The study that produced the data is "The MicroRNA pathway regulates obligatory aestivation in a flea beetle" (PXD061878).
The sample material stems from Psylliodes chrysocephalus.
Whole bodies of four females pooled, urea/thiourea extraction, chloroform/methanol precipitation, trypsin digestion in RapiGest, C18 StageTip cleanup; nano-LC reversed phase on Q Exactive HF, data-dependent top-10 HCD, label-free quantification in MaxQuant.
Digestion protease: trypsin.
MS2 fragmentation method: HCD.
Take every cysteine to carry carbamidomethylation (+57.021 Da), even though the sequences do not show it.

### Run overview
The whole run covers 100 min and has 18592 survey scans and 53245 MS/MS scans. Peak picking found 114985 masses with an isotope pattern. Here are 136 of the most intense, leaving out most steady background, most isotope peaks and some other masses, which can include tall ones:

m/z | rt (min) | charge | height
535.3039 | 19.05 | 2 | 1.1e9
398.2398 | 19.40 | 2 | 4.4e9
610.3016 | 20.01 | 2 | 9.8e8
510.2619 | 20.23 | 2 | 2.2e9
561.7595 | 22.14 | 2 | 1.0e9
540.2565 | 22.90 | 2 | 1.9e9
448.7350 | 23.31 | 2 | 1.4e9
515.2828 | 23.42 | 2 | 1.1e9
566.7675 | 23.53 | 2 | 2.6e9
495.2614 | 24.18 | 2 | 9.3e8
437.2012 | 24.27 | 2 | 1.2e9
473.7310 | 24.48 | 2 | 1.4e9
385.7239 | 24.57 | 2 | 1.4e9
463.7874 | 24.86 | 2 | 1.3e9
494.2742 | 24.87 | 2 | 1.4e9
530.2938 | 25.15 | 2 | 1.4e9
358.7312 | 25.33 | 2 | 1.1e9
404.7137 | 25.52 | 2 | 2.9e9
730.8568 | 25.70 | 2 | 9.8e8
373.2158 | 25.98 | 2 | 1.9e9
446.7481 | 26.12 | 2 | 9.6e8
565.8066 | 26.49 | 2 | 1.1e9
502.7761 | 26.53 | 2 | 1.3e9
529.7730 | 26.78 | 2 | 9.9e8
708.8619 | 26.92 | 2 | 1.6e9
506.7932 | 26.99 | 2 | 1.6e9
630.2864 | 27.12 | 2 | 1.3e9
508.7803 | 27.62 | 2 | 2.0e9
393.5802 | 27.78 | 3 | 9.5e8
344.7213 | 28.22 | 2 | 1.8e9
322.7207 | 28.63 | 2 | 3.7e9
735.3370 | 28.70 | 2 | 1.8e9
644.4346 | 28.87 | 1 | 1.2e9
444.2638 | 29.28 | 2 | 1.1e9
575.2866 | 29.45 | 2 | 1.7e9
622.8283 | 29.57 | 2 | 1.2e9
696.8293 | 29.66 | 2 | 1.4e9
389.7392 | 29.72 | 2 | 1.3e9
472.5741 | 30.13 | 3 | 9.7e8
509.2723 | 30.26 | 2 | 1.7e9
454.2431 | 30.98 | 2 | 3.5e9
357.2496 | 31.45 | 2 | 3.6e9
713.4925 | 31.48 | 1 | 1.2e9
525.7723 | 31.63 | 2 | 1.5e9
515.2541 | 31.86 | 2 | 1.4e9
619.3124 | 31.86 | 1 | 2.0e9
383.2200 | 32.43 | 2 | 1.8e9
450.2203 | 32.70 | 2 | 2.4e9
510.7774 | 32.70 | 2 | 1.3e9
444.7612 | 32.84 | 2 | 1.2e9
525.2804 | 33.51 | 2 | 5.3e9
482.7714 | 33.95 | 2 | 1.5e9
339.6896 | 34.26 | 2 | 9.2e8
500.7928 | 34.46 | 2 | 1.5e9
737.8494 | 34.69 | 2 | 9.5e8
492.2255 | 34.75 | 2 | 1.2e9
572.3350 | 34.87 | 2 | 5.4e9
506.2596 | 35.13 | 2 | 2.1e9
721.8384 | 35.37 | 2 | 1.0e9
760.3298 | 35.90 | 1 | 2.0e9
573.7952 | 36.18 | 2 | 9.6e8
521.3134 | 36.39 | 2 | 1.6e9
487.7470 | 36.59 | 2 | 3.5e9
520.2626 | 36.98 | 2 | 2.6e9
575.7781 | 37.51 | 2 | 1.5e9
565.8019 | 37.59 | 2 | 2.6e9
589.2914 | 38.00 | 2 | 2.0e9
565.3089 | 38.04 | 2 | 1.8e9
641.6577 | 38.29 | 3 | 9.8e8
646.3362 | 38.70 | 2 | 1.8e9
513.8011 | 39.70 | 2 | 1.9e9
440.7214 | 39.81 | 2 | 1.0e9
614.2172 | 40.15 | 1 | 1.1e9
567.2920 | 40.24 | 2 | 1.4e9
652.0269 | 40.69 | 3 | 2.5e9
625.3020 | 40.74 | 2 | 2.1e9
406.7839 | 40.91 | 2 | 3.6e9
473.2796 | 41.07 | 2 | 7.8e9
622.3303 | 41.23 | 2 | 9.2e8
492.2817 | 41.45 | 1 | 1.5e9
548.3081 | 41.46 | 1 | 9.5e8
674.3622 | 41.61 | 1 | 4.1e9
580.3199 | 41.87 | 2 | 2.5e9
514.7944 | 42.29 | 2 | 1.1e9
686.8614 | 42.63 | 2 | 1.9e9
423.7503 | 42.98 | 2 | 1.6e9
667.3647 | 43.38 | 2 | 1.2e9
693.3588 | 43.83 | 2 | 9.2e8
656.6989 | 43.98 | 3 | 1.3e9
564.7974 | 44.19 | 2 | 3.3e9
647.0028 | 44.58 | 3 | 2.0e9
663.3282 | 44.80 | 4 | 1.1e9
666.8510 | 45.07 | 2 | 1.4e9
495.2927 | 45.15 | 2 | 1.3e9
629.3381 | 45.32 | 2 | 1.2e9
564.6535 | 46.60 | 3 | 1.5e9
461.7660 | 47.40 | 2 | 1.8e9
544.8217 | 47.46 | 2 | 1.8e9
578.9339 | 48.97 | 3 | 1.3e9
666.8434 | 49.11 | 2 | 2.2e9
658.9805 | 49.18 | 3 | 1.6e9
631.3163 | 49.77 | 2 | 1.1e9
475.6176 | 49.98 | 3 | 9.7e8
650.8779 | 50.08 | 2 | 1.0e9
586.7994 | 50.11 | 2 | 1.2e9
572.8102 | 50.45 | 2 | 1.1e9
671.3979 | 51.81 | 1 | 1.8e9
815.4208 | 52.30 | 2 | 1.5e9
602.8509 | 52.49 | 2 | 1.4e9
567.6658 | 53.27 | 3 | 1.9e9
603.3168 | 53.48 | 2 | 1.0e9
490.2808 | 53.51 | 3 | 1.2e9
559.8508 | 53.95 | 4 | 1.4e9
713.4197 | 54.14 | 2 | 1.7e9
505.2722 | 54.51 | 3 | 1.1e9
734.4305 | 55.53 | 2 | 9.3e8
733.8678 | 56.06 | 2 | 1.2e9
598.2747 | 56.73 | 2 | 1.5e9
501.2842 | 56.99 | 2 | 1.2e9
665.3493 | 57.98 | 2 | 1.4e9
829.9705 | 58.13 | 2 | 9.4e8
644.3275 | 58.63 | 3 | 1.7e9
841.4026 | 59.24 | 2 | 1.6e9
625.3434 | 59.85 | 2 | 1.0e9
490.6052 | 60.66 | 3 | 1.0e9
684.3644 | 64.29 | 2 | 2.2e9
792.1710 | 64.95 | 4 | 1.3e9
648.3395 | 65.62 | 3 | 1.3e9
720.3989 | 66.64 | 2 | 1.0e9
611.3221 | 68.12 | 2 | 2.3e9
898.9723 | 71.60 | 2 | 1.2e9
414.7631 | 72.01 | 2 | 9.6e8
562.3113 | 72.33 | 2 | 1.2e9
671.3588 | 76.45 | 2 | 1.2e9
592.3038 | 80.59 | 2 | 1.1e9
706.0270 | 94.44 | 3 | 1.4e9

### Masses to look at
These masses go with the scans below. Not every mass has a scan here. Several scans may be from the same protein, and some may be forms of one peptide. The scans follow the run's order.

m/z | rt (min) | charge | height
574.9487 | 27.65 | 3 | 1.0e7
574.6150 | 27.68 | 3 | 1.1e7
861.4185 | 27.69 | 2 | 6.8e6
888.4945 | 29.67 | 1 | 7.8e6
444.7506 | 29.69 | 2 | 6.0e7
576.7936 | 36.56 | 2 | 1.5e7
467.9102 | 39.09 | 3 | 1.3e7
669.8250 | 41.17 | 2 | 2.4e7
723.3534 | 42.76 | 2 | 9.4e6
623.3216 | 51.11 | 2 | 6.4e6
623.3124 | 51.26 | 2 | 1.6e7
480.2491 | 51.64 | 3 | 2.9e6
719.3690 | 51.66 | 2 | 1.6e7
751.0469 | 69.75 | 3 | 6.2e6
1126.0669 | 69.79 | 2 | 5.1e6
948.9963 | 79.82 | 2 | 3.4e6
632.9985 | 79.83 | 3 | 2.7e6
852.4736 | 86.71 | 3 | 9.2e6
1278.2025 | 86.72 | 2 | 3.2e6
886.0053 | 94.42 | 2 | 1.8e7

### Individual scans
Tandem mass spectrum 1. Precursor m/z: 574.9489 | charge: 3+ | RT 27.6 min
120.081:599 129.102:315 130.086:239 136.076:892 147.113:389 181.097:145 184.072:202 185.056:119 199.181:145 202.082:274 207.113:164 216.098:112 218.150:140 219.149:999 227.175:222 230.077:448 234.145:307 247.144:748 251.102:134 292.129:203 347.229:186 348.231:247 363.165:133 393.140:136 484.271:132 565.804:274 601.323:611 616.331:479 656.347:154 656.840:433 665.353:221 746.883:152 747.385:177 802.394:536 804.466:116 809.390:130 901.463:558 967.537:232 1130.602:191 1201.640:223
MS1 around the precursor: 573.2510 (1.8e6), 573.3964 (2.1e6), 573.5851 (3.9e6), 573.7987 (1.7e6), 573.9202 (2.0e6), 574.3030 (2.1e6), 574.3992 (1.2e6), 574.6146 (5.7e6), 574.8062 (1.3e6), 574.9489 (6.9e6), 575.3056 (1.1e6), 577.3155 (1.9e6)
Putative peptide: NDYQAYYYRPVAAK as its M+1 isotope
Est. probability: 99%
From: NADH dehydrogenase [ubiquinone] 1 beta subcomplex subunit 5, mitochondrial (PSYICH_LOCUS14134, A0A9P0D599)
Annotation:
| m/z | ion |
|---|---|
| 147.113 | y1 |
| 218.150 | y2 |
| 804.466 | y7 |
| 967.537 | y8 |
| 484.271 | y8²⁺ |
| 1130.602 | y9 |
| 565.804 | y9²⁺ |
| 1201.640 | y10 |
| 601.323 | y10²⁺ |
| 665.353 | y11²⁺ |
| 746.883 | y12²⁺ |
| 230.077 | b2 |
| 393.140 | b3 |
| 129.102 | y1-H2O |
| 130.086 | y1-NH3 |
| 656.840 | y11-NH3²⁺ |
| 202.082 | a2 |
| 292.129 | YQ internal |
| 363.165 | YQA internal |
| 136.076 | imm. Y |
| 747.385 | y12²⁺ isotope |

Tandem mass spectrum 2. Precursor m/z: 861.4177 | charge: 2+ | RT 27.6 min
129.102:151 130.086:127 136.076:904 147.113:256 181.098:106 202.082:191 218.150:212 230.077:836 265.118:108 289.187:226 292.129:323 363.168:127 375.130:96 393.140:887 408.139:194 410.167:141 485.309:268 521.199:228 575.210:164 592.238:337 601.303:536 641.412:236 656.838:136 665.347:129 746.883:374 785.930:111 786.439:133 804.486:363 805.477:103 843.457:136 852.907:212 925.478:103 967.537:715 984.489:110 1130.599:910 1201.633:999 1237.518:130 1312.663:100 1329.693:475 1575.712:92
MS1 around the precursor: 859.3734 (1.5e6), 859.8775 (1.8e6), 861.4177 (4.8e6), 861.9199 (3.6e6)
Putative peptide: NDYQAYYYRPVAAK
Est. probability: 99%
From: NADH dehydrogenase [ubiquinone] 1 beta subcomplex subunit 5, mitochondrial (PSYICH_LOCUS14134, A0A9P0D599)
Annotation:
| m/z | ion |
|---|---|
| 147.113 | y1 |
| 218.150 | y2 |
| 289.187 | y3 |
| 485.309 | y5 |
| 641.412 | y6 |
| 967.537 | y8 |
| 1130.599 | y9 |
| 1201.633 | y10 |
| 1329.693 | y11 |
| 665.347 | y11²⁺ |
| 746.883 | y12²⁺ |
| 230.077 | b2 |
| 393.140 | b3 |
| 521.199 | b4 |
| 592.238 | b5 |
| 1237.518 | b9 |
| 1575.712 | b13 |
| 129.102 | y1-H2O |
| 130.086 | y1-NH3 |
| 1312.663 | y11-NH3 |
| 656.838 | y11-NH3²⁺ |
| 375.130 | b3-H2O |
| 575.210 | b5-NH3 |
| 202.082 | a2 |
| 852.907 | precursor-NH3²⁺ |
| 292.129 | YQ internal |
| 363.168 | YQA internal |
| 136.076 | imm. Y |

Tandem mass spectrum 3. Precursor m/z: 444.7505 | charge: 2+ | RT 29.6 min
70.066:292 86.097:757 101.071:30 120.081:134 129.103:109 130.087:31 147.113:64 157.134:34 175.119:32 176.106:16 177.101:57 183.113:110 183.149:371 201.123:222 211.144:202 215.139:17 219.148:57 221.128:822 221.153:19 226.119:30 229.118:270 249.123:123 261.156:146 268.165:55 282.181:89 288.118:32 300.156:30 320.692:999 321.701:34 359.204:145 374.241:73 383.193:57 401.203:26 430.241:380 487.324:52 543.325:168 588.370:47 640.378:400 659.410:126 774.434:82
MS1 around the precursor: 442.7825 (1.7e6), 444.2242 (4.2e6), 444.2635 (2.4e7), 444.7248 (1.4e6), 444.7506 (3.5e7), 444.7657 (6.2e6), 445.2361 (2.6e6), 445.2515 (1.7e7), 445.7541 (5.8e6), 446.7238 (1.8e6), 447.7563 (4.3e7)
Putative peptide: TFPLAPSR
Est. probability: 98%
From: NADH dehydrogenase [ubiquinone] 1 beta subcomplex subunit 5, mitochondrial (PSYICH_LOCUS14134, A0A9P0D599)
Annotation:
| m/z | ion |
|---|---|
| 175.119 | y1 |
| 359.204 | y3 |
| 430.241 | y4 |
| 543.325 | y5 |
| 640.378 | y6 |
| 320.692 | y6²⁺ |
| 249.123 | b2 |
| 221.128 | a2 |
| 183.149 | PL-CO internal |
| 211.144 | PL internal |
| 282.181 | PLA internal |
| 70.066 | imm. P |
| 86.097 | imm. L/I |
| 120.081 | imm. F |

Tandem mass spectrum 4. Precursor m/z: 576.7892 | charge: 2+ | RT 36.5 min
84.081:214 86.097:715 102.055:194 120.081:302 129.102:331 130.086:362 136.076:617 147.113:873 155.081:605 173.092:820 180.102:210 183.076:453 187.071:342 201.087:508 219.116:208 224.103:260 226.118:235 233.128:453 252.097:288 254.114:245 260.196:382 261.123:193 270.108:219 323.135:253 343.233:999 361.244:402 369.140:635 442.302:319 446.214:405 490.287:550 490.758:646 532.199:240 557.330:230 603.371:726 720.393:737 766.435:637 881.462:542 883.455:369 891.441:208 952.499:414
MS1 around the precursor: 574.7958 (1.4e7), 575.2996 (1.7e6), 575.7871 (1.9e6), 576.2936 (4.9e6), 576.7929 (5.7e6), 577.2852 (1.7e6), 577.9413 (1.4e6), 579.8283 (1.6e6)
Putative peptide: EAADYLETIK
Est. probability: 90%
From: NADH dehydrogenase [ubiquinone] 1 beta subcomplex subunit 5, mitochondrial (PSYICH_LOCUS14134, A0A9P0D599)
Annotation:
| m/z | ion |
|---|---|
| 147.113 | y1 |
| 260.196 | y2 |
| 361.244 | y3 |
| 490.287 | y4 |
| 603.371 | y5 |
| 766.435 | y6 |
| 881.462 | y7 |
| 952.499 | y8 |
| 201.087 | b2 |
| 129.102 | y1-H2O |
| 130.086 | y1-NH3 |
| 343.233 | y3-H2O |
| 183.076 | b2-H2O |
| 254.114 | b3-H2O |
| 369.140 | b4-H2O |
| 532.199 | b5-H2O |
| 102.055 | a1 |
| 173.092 | a2 |
| 187.071 | AD internal |
| 84.081 | imm. K-NH3 |
| 86.097 | imm. L/I |
| 136.076 | imm. Y |
Likely co-fragmented peptide: DGPYYDVPVK/2 at m/z 576.78, with b3 270.108, y4 442.302, y5 557.330, y6 720.393, y7 883.455

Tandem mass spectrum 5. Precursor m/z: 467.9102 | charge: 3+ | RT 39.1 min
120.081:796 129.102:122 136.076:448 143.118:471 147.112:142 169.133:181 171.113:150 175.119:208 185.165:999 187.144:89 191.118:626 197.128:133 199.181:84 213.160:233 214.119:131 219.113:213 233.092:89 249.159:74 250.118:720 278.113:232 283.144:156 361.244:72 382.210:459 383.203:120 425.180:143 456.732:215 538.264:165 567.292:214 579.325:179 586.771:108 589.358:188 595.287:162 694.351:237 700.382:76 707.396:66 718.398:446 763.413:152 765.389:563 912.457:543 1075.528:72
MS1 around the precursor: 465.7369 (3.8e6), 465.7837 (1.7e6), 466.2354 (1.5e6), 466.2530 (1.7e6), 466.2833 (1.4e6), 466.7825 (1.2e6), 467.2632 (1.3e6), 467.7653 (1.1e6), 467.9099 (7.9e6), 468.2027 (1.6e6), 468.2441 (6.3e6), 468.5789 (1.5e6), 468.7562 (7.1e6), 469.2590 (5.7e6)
Putative peptide: LVNYFADEFKR
Est. probability: 99%
From: Heat shock protein 70 (PSYICH_LOCUS95, A0A9P0CH00)
Annotation:
| m/z | ion |
|---|---|
| 175.119 | y1 |
| 579.325 | y4 |
| 694.351 | y5 |
| 765.389 | y6 |
| 912.457 | y7 |
| 456.732 | y7²⁺ |
| 1075.528 | y8 |
| 538.264 | y8²⁺ |
| 595.287 | y9²⁺ |
| 213.160 | b2 |
| 586.771 | y9-NH3²⁺ |
| 185.165 | a2 |
| 191.118 | FA-CO internal |
| 214.119 | VN internal |
| 219.113 | FA internal |
| 250.118 | NY-CO internal |
| 278.113 | NY internal |
| 425.180 | NYF internal |
| 120.081 | imm. F |
| 136.076 | imm. Y |

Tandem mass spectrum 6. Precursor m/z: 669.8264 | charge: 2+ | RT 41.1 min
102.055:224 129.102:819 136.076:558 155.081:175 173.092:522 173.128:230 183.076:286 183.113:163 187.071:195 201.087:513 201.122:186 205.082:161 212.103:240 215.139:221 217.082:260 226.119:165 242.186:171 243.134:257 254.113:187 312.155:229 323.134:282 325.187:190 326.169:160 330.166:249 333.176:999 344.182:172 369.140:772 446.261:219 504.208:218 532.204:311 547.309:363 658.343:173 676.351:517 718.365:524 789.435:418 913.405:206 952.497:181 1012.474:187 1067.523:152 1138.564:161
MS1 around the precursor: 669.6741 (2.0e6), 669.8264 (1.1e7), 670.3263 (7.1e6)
Compared with scan 4, the neutral mass is about 186.07 Da heavier. Recurring here: scan 4's b2. Shifted by that mass: scan 4's y2 to 446.261 (y4 here), y3 to 547.309 (y5 here), y4 to 676.351 (y6 here), y5 to 789.435 (y7 here), y6 to 952.497 (y8 here).
Putative peptide: EAADYLETIKGE
Est. probability: 99%
From: NADH dehydrogenase [ubiquinone] 1 beta subcomplex subunit 5, mitochondrial (PSYICH_LOCUS14134, A0A9P0D599)
Annotation:
| m/z | ion |
|---|---|
| 205.082 | y2 |
| 333.176 | y3 |
| 446.261 | y4 |
| 547.309 | y5 |
| 676.351 | y6 |
| 789.435 | y7 |
| 952.497 | y8 |
| 1067.523 | y9 |
| 1138.564 | y10 |
| 201.087 | b2 |
| 187.071 | y2-H2O |
| 658.343 | y6-H2O |
| 330.166 | y6-NH3²⁺ |
| 183.076 | b2-H2O |
| 254.113 | b3-H2O |
| 369.140 | b4-H2O |
| 532.204 | b5-H2O |
| 102.055 | a1 |
| 173.092 | a2 |
| 215.139 | TI internal |
| 242.186 | IK internal |
| 243.134 | LE internal |
| 326.169 | LET-H2O internal |
| 344.182 | LET internal |
| 136.076 | imm. Y |

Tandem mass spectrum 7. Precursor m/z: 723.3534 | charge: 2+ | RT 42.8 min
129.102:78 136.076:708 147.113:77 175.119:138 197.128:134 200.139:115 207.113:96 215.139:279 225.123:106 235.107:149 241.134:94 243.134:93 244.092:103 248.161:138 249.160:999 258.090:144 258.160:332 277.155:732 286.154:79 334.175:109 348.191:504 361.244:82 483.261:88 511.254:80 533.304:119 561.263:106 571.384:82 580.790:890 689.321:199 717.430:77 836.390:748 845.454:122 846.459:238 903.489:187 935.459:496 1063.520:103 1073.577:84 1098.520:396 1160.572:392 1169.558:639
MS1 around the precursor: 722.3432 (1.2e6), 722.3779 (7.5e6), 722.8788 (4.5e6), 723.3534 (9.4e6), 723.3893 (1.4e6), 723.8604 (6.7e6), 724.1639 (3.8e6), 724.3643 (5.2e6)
Putative peptide: YLAYVFQEQER
Est. probability: 99%
From: NADH dehydrogenase [ubiquinone] 1 beta subcomplex subunit 5, mitochondrial (PSYICH_LOCUS14134, A0A9P0D599)
Annotation:
| m/z | ion |
|---|---|
| 175.119 | y1 |
| 561.263 | y4 |
| 689.321 | y5 |
| 836.390 | y6 |
| 935.459 | y7 |
| 1098.520 | y8 |
| 1169.558 | y9 |
| 277.155 | b2 |
| 348.191 | b3 |
| 511.254 | b4 |
| 286.154 | y2-H2O |
| 249.160 | a2 |
| 483.261 | a4 |
| 207.113 | AY-CO internal |
| 235.107 | AY internal |
| 334.175 | AYV internal |
| 136.076 | imm. Y |

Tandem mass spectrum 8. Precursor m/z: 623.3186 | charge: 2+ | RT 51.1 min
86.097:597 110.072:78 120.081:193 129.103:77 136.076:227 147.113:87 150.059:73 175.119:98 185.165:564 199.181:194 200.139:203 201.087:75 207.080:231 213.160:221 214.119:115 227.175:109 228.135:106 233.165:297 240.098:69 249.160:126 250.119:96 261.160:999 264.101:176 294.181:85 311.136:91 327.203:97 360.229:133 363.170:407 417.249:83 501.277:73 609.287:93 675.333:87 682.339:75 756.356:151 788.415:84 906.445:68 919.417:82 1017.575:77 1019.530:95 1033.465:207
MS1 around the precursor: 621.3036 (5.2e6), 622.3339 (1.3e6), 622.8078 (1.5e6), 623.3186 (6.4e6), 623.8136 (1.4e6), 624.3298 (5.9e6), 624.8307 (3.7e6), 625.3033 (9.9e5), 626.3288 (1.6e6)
Putative peptide: LVNYFADEFK
Est. probability: 90%
From: Heat shock protein 70 (PSYICH_LOCUS95, A0A9P0CH00)
Annotation:
| m/z | ion |
|---|---|
| 147.113 | y1 |
| 294.181 | y2 |
| 609.287 | y5 |
| 756.356 | y6 |
| 919.417 | y7 |
| 1033.465 | y8 |
| 213.160 | b2 |
| 327.203 | b3 |
| 129.103 | y1-H2O |
| 185.165 | a2 |
| 86.097 | imm. L/I |
| 120.081 | imm. F |
| 136.076 | imm. Y |

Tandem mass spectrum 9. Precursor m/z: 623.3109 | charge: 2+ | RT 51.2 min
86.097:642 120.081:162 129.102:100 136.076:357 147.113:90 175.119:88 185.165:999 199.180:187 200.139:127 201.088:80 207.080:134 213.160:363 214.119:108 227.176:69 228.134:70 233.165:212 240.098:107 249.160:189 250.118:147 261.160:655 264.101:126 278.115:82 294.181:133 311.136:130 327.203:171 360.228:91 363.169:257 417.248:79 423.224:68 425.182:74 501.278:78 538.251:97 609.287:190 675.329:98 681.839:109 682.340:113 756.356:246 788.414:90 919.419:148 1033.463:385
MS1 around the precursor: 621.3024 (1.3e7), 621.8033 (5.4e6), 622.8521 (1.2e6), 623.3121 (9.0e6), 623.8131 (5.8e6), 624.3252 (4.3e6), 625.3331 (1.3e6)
Same precursor as scan 8 and at about the same time. The peaks in common include that scan's b2, b3, y1, y2, y5, y6, y7 and y8.
Putative peptide: LVNYFADEFK
Est. probability: 99%
From: Heat shock protein 70 (PSYICH_LOCUS95, A0A9P0CH00)
Annotation:
| m/z | ion |
|---|---|
| 147.113 | y1 |
| 294.181 | y2 |
| 423.224 | y3 |
| 538.251 | y4 |
| 609.287 | y5 |
| 756.356 | y6 |
| 919.419 | y7 |
| 1033.463 | y8 |
| 213.160 | b2 |
| 327.203 | b3 |
| 129.102 | y1-H2O |
| 185.165 | a2 |
| 214.119 | VN internal |
| 250.118 | NY-CO internal |
| 278.115 | NY internal |
| 425.182 | NYF internal |
| 86.097 | imm. L/I |
| 120.081 | imm. F |
| 136.076 | imm. Y |

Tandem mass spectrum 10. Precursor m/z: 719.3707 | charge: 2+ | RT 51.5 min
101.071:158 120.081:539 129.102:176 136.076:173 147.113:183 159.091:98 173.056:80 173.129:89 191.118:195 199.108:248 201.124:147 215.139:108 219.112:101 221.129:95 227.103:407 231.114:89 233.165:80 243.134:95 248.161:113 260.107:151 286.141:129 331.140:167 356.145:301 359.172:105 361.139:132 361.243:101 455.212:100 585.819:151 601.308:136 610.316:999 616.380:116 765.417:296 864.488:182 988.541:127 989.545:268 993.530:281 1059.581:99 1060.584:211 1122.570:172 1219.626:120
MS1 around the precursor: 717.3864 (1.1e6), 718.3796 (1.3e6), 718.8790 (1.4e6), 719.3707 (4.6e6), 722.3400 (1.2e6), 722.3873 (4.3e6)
Putative peptide: FAPEEVSSMVLTK
Est. probability: 99%
From: Heat shock protein 70 (PSYICH_LOCUS95, A0A9P0CH00)
Annotation:
| m/z | ion |
|---|---|
| 147.113 | y1 |
| 248.161 | y2 |
| 361.243 | y3 |
| 765.417 | y7 |
| 864.488 | y8 |
| 993.530 | y9 |
| 1122.570 | y10 |
| 1219.626 | y11 |
| 610.316 | y11²⁺ |
| 219.112 | b2 |
| 129.102 | y1-H2O |
| 601.308 | y11-H2O²⁺ |
| 191.118 | a2 |
| 199.108 | PE-CO internal |
| 215.139 | LT internal |
| 227.103 | PE internal |
| 231.114 | MV internal |
| 356.145 | PEE internal |
| 455.212 | PEEV internal |
| 120.081 | imm. F |

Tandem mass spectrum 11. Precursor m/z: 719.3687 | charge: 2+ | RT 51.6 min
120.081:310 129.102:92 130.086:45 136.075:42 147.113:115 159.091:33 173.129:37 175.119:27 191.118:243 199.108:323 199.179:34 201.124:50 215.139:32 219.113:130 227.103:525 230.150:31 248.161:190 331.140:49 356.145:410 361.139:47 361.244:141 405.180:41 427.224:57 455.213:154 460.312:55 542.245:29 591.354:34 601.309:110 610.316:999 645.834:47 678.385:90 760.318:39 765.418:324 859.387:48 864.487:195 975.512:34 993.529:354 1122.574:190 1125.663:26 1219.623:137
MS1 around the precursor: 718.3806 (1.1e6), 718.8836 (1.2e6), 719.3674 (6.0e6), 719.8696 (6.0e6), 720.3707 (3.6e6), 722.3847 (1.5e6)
Same precursor as scan 10 and at about the same time. Recurring here: scan 10's y2, y3, y7, y8, y9, y10, y11 and y11²⁺.
Putative peptide: FAPEEVSSMVLTK
Est. probability: 99%
From: Heat shock protein 70 (PSYICH_LOCUS95, A0A9P0CH00)
Annotation:
| m/z | ion |
|---|---|
| 147.113 | y1 |
| 248.161 | y2 |
| 361.244 | y3 |
| 460.312 | y4 |
| 591.354 | y5 |
| 678.385 | y6 |
| 765.418 | y7 |
| 864.487 | y8 |
| 993.529 | y9 |
| 1122.574 | y10 |
| 1219.623 | y11 |
| 610.316 | y11²⁺ |
| 645.834 | y12²⁺ |
| 219.113 | b2 |
| 129.102 | y1-H2O |
| 130.086 | y1-NH3 |
| 230.150 | y2-H2O |
| 975.512 | y9-H2O |
| 601.309 | y11-H2O²⁺ |
| 191.118 | a2 |
| 199.108 | PE-CO internal |
| 215.139 | LT internal |
| 227.103 | PE internal |
| 356.145 | PEE internal |
| 405.180 | VSSM internal |
| 455.213 | PEEV internal |
| 542.245 | PEEVS internal |
| 120.081 | imm. F |

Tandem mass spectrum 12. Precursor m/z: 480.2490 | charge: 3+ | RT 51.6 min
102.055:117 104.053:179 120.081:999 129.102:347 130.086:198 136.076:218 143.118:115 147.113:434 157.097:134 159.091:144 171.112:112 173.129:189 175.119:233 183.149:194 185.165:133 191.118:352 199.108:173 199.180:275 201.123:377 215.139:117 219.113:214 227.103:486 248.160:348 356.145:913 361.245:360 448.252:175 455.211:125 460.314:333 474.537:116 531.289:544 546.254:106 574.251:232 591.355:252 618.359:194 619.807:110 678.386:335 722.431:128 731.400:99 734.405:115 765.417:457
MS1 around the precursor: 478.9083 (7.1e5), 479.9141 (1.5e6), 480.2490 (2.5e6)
Putative peptide: FAPEEVSSMVLTK as its M+1 isotope
Est. probability: 99%
From: Heat shock protein 70 (PSYICH_LOCUS95, A0A9P0CH00)
Annotation:
| m/z | ion |
|---|---|
| 147.113 | y1 |
| 248.160 | y2 |
| 361.245 | y3 |
| 460.314 | y4 |
| 591.355 | y5 |
| 678.386 | y6 |
| 765.417 | y7 |
| 219.113 | b2 |
| 574.251 | b5 |
| 129.102 | y1-H2O |
| 130.086 | y1-NH3 |
| 191.118 | a2 |
| 546.254 | a5 |
| 199.108 | PE-CO internal |
| 215.139 | LT internal |
| 227.103 | PE internal |
| 356.145 | PEE internal |
| 455.211 | PEEV internal |
| 102.055 | imm. E |
| 104.053 | imm. M |
| 120.081 | imm. F |

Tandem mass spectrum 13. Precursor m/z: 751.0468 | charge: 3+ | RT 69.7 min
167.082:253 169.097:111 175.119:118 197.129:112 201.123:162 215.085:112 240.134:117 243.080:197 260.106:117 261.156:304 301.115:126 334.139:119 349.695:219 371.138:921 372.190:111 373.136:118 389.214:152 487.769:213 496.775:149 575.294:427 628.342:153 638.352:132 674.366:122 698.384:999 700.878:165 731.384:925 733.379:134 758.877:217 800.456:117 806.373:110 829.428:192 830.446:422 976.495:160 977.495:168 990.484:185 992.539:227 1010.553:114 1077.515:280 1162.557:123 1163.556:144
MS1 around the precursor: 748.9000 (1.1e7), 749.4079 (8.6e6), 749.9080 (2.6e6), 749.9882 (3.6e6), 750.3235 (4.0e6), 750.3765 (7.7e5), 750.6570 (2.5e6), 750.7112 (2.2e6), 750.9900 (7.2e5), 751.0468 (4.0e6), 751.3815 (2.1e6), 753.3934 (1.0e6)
Putative peptide: APAIGIDLGTTYSCVGVWQGGK as its M+1 isotope
Est. probability: 99%
From: Heat shock protein 70 (PSYICH_LOCUS95, A0A9P0CH00)
Annotation:
| m/z | ion |
|---|---|
| 261.156 | y3 |
| 389.214 | y4 |
| 575.294 | y5 |
| 674.366 | y6 |
| 731.384 | y7 |
| 830.446 | y8 |
| 990.484 | y9 |
| 1077.515 | y10 |
| 169.097 | b2 |
| 240.134 | b3 |
| 638.352 | b7 |
| 1010.553 | b11 |
| 372.190 | y4-NH3 |
| 992.539 | b11-H2O |

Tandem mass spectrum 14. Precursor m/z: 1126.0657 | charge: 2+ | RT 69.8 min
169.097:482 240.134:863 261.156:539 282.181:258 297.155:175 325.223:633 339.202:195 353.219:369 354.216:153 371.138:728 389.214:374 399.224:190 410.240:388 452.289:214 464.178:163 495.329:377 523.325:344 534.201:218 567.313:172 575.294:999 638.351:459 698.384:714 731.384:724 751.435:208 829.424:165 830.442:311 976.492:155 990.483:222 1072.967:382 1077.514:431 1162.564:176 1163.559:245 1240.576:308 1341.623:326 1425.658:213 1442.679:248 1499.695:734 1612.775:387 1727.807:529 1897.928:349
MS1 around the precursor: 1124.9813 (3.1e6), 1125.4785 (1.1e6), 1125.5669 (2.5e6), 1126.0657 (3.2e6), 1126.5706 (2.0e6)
Putative peptide: APAIGIDLGTTYSCVGVWQGGK as its M+1 isotope
Est. probability: 99%
From: Heat shock protein 70 (PSYICH_LOCUS95, A0A9P0CH00)
Annotation:
| m/z | ion |
|---|---|
| 261.156 | y3 |
| 389.214 | y4 |
| 575.294 | y5 |
| 731.384 | y7 |
| 990.483 | y9 |
| 1077.514 | y10 |
| 1240.576 | y11 |
| 1341.623 | y12 |
| 1442.679 | y13 |
| 1499.695 | y14 |
| 1612.775 | y15 |
| 1727.807 | y16 |
| 1897.928 | y18 |
| 169.097 | b2 |
| 240.134 | b3 |
| 353.219 | b4 |
| 410.240 | b5 |
| 523.325 | b6 |
| 638.351 | b7 |
| 751.435 | b8 |
| 1425.658 | y13-NH3 |
| 325.223 | a4 |
| 495.329 | a6 |
| 282.181 | PAI internal |
| 339.202 | PAIG internal |
| 399.224 | IGID internal |
| 452.289 | PAIGI internal |
| 567.313 | PAIGID internal |

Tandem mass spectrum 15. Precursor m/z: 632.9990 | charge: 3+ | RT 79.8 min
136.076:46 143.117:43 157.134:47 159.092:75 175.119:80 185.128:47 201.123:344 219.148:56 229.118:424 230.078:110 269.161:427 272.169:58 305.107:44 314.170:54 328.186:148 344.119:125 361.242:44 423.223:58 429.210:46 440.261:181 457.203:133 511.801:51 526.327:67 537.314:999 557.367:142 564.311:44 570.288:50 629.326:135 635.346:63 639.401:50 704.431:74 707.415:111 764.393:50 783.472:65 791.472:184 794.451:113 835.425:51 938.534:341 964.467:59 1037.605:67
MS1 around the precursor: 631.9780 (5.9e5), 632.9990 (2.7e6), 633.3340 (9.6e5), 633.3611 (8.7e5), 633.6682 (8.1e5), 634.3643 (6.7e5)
Putative peptide: DNNLLGTFDLSGIPPAPR
Est. probability: 99%
From: Heat shock protein 70 (PSYICH_LOCUS95, A0A9P0CH00)
Annotation:
| m/z | ion |
|---|---|
| 175.119 | y1 |
| 272.169 | y2 |
| 440.261 | y4 |
| 537.314 | y5 |
| 269.161 | y5²⁺ |
| 707.415 | y7 |
| 794.451 | y8 |
| 230.078 | b2 |
| 344.119 | b3 |
| 457.203 | b4 |
| 570.288 | b5 |
| 429.210 | a4 |
| 201.123 | LS internal |
Likely co-fragmented peptide: DLVFSFPVTIK/2 at m/z 633.36, with b2 229.118, b3 328.186, y3 361.242, y5 557.367, y6 704.431, y8 938.534, y9 1037.605

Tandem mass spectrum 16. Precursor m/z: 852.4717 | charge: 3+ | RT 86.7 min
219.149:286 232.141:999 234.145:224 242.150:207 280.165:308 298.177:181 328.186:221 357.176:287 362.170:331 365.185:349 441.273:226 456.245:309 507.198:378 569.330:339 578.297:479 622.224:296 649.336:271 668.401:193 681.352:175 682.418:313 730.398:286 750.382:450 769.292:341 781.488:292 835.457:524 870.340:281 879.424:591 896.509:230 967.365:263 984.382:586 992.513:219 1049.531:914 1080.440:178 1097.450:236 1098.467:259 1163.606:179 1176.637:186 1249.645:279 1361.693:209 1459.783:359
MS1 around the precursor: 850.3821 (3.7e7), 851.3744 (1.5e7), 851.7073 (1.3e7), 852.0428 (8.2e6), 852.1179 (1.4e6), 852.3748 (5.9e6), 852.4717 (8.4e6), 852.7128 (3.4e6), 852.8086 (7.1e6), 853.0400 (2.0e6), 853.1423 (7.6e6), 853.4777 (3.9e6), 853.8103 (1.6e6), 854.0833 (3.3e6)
Putative peptide: IQDVLLVDVTPLSLGIETAGGVMSK
Est. probability: 99%
From: Heat shock protein 70 (PSYICH_LOCUS95, A0A9P0CH00)
Annotation:
| m/z | ion |
|---|---|
| 234.145 | y2 |
| 365.185 | y3 |
| 578.297 | y6 |
| 649.336 | y7 |
| 750.382 | y8 |
| 879.424 | y9 |
| 992.513 | y10 |
| 1049.531 | y11 |
| 1249.645 | y13 |
| 1459.783 | y15 |
| 730.398 | y15²⁺ |
| 242.150 | b2 |
| 357.176 | b3 |
| 456.245 | b4 |
| 569.330 | b5 |
| 682.418 | b6 |
| 781.488 | b7 |
| 896.509 | b8 |
| 280.165 | VTP-H2O internal |
| 298.177 | VTP internal |
| 328.186 | DVL internal |
| 441.273 | DVLL internal |

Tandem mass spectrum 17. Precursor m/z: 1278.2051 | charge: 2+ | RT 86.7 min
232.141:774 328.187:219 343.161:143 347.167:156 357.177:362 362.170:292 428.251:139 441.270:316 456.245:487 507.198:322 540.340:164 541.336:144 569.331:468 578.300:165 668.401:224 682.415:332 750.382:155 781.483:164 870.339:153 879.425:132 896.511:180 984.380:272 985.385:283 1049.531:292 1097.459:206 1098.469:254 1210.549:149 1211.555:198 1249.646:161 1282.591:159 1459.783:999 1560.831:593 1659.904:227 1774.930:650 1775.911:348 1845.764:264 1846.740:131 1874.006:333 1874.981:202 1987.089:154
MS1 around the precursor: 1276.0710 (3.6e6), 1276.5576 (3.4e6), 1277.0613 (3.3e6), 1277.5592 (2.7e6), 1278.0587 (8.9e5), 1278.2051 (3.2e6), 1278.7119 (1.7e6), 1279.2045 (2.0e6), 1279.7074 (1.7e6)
The same neutral mass as scan 16, in a different charge state and at about the same time. Shared peaks include that scan's b7, b8, y6, y8, y9, y11, y13 and y15.
Putative peptide: IQDVLLVDVTPLSLGIETAGGVMSK
Est. probability: 99%
From: Heat shock protein 70 (PSYICH_LOCUS95, A0A9P0CH00)
Annotation:
| m/z | ion |
|---|---|
| 578.300 | y6 |
| 750.382 | y8 |
| 879.425 | y9 |
| 1049.531 | y11 |
| 1249.646 | y13 |
| 1459.783 | y15 |
| 1560.831 | y16 |
| 1659.904 | y17 |
| 1774.930 | y18 |
| 1874.006 | y19 |
| 1987.089 | y20 |
| 357.177 | b3 |
| 456.245 | b4 |
| 569.331 | b5 |
| 682.415 | b6 |
| 781.483 | b7 |
| 896.511 | b8 |
| 428.251 | a4 |
| 541.336 | a5 |
| 328.187 | DVL internal |
| 343.161 | QDV internal |
| 441.270 | DVLL internal |

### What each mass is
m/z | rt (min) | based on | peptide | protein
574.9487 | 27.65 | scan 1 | NDYQAYYYRPVAAK as its M+1 isotope | NADH dehydrogenase [ubiquinone] 1 beta subcomplex subunit 5, mitochondrial (A0A9P0D599)
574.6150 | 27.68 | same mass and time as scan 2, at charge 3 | NDYQAYYYRPVAAK | NADH dehydrogenase [ubiquinone] 1 beta subcomplex subunit 5, mitochondrial (A0A9P0D599)
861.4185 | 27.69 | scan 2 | NDYQAYYYRPVAAK | NADH dehydrogenase [ubiquinone] 1 beta subcomplex subunit 5, mitochondrial (A0A9P0D599)
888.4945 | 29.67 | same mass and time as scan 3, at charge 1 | TFPLAPSR | NADH dehydrogenase [ubiquinone] 1 beta subcomplex subunit 5, mitochondrial (A0A9P0D599)
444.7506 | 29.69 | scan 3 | TFPLAPSR | NADH dehydrogenase [ubiquinone] 1 beta subcomplex subunit 5, mitochondrial (A0A9P0D599)
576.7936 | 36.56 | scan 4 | EAADYLETIK | NADH dehydrogenase [ubiquinone] 1 beta subcomplex subunit 5, mitochondrial (A0A9P0D599)
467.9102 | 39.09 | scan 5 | LVNYFADEFKR | Heat shock protein 70 (A0A9P0CH00)
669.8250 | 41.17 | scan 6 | EAADYLETIKGE | NADH dehydrogenase [ubiquinone] 1 beta subcomplex subunit 5, mitochondrial (A0A9P0D599)
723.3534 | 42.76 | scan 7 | YLAYVFQEQER | NADH dehydrogenase [ubiquinone] 1 beta subcomplex subunit 5, mitochondrial (A0A9P0D599)
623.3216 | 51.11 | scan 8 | LVNYFADEFK | Heat shock protein 70 (A0A9P0CH00)
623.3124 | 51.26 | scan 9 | LVNYFADEFK | Heat shock protein 70 (A0A9P0CH00)
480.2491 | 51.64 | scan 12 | FAPEEVSSMVLTK as its M+1 isotope | Heat shock protein 70 (A0A9P0CH00)
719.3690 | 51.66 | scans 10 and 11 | FAPEEVSSMVLTK | Heat shock protein 70 (A0A9P0CH00)
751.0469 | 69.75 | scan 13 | APAIGIDLGTTYSCVGVWQGGK as its M+1 isotope | Heat shock protein 70 (A0A9P0CH00)
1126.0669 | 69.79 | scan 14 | APAIGIDLGTTYSCVGVWQGGK as its M+1 isotope | Heat shock protein 70 (A0A9P0CH00)
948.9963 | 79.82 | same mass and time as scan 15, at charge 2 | DNNLLGTFDLSGIPPAPR | Heat shock protein 70 (A0A9P0CH00)
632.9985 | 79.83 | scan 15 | DNNLLGTFDLSGIPPAPR | Heat shock protein 70 (A0A9P0CH00)
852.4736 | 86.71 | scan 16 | IQDVLLVDVTPLSLGIETAGGVMSK | Heat shock protein 70 (A0A9P0CH00)
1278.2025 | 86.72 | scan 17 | IQDVLLVDVTPLSLGIETAGGVMSK | Heat shock protein 70 (A0A9P0CH00)
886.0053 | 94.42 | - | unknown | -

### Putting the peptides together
- Scans 1, 2, 3, 4, 6 and 7: 5 peptides of NADH dehydrogenase [ubiquinone] 1 beta subcomplex subunit 5, mitochondrial (PSYICH_LOCUS14134, A0A9P0D599). These scans cover residues 32-39, 114-124, 142-155 and 162-173 of its 173 residues.
- Scans 5, 8, 9, 10, 11, 12, 13, 14, 15, 16 and 17: 6 peptides of Heat shock protein 70 (PSYICH_LOCUS95, A0A9P0CH00). These scans cover residues 4-25, 114-126, 238-248, 389-413 and 453-470 of its 635 residues.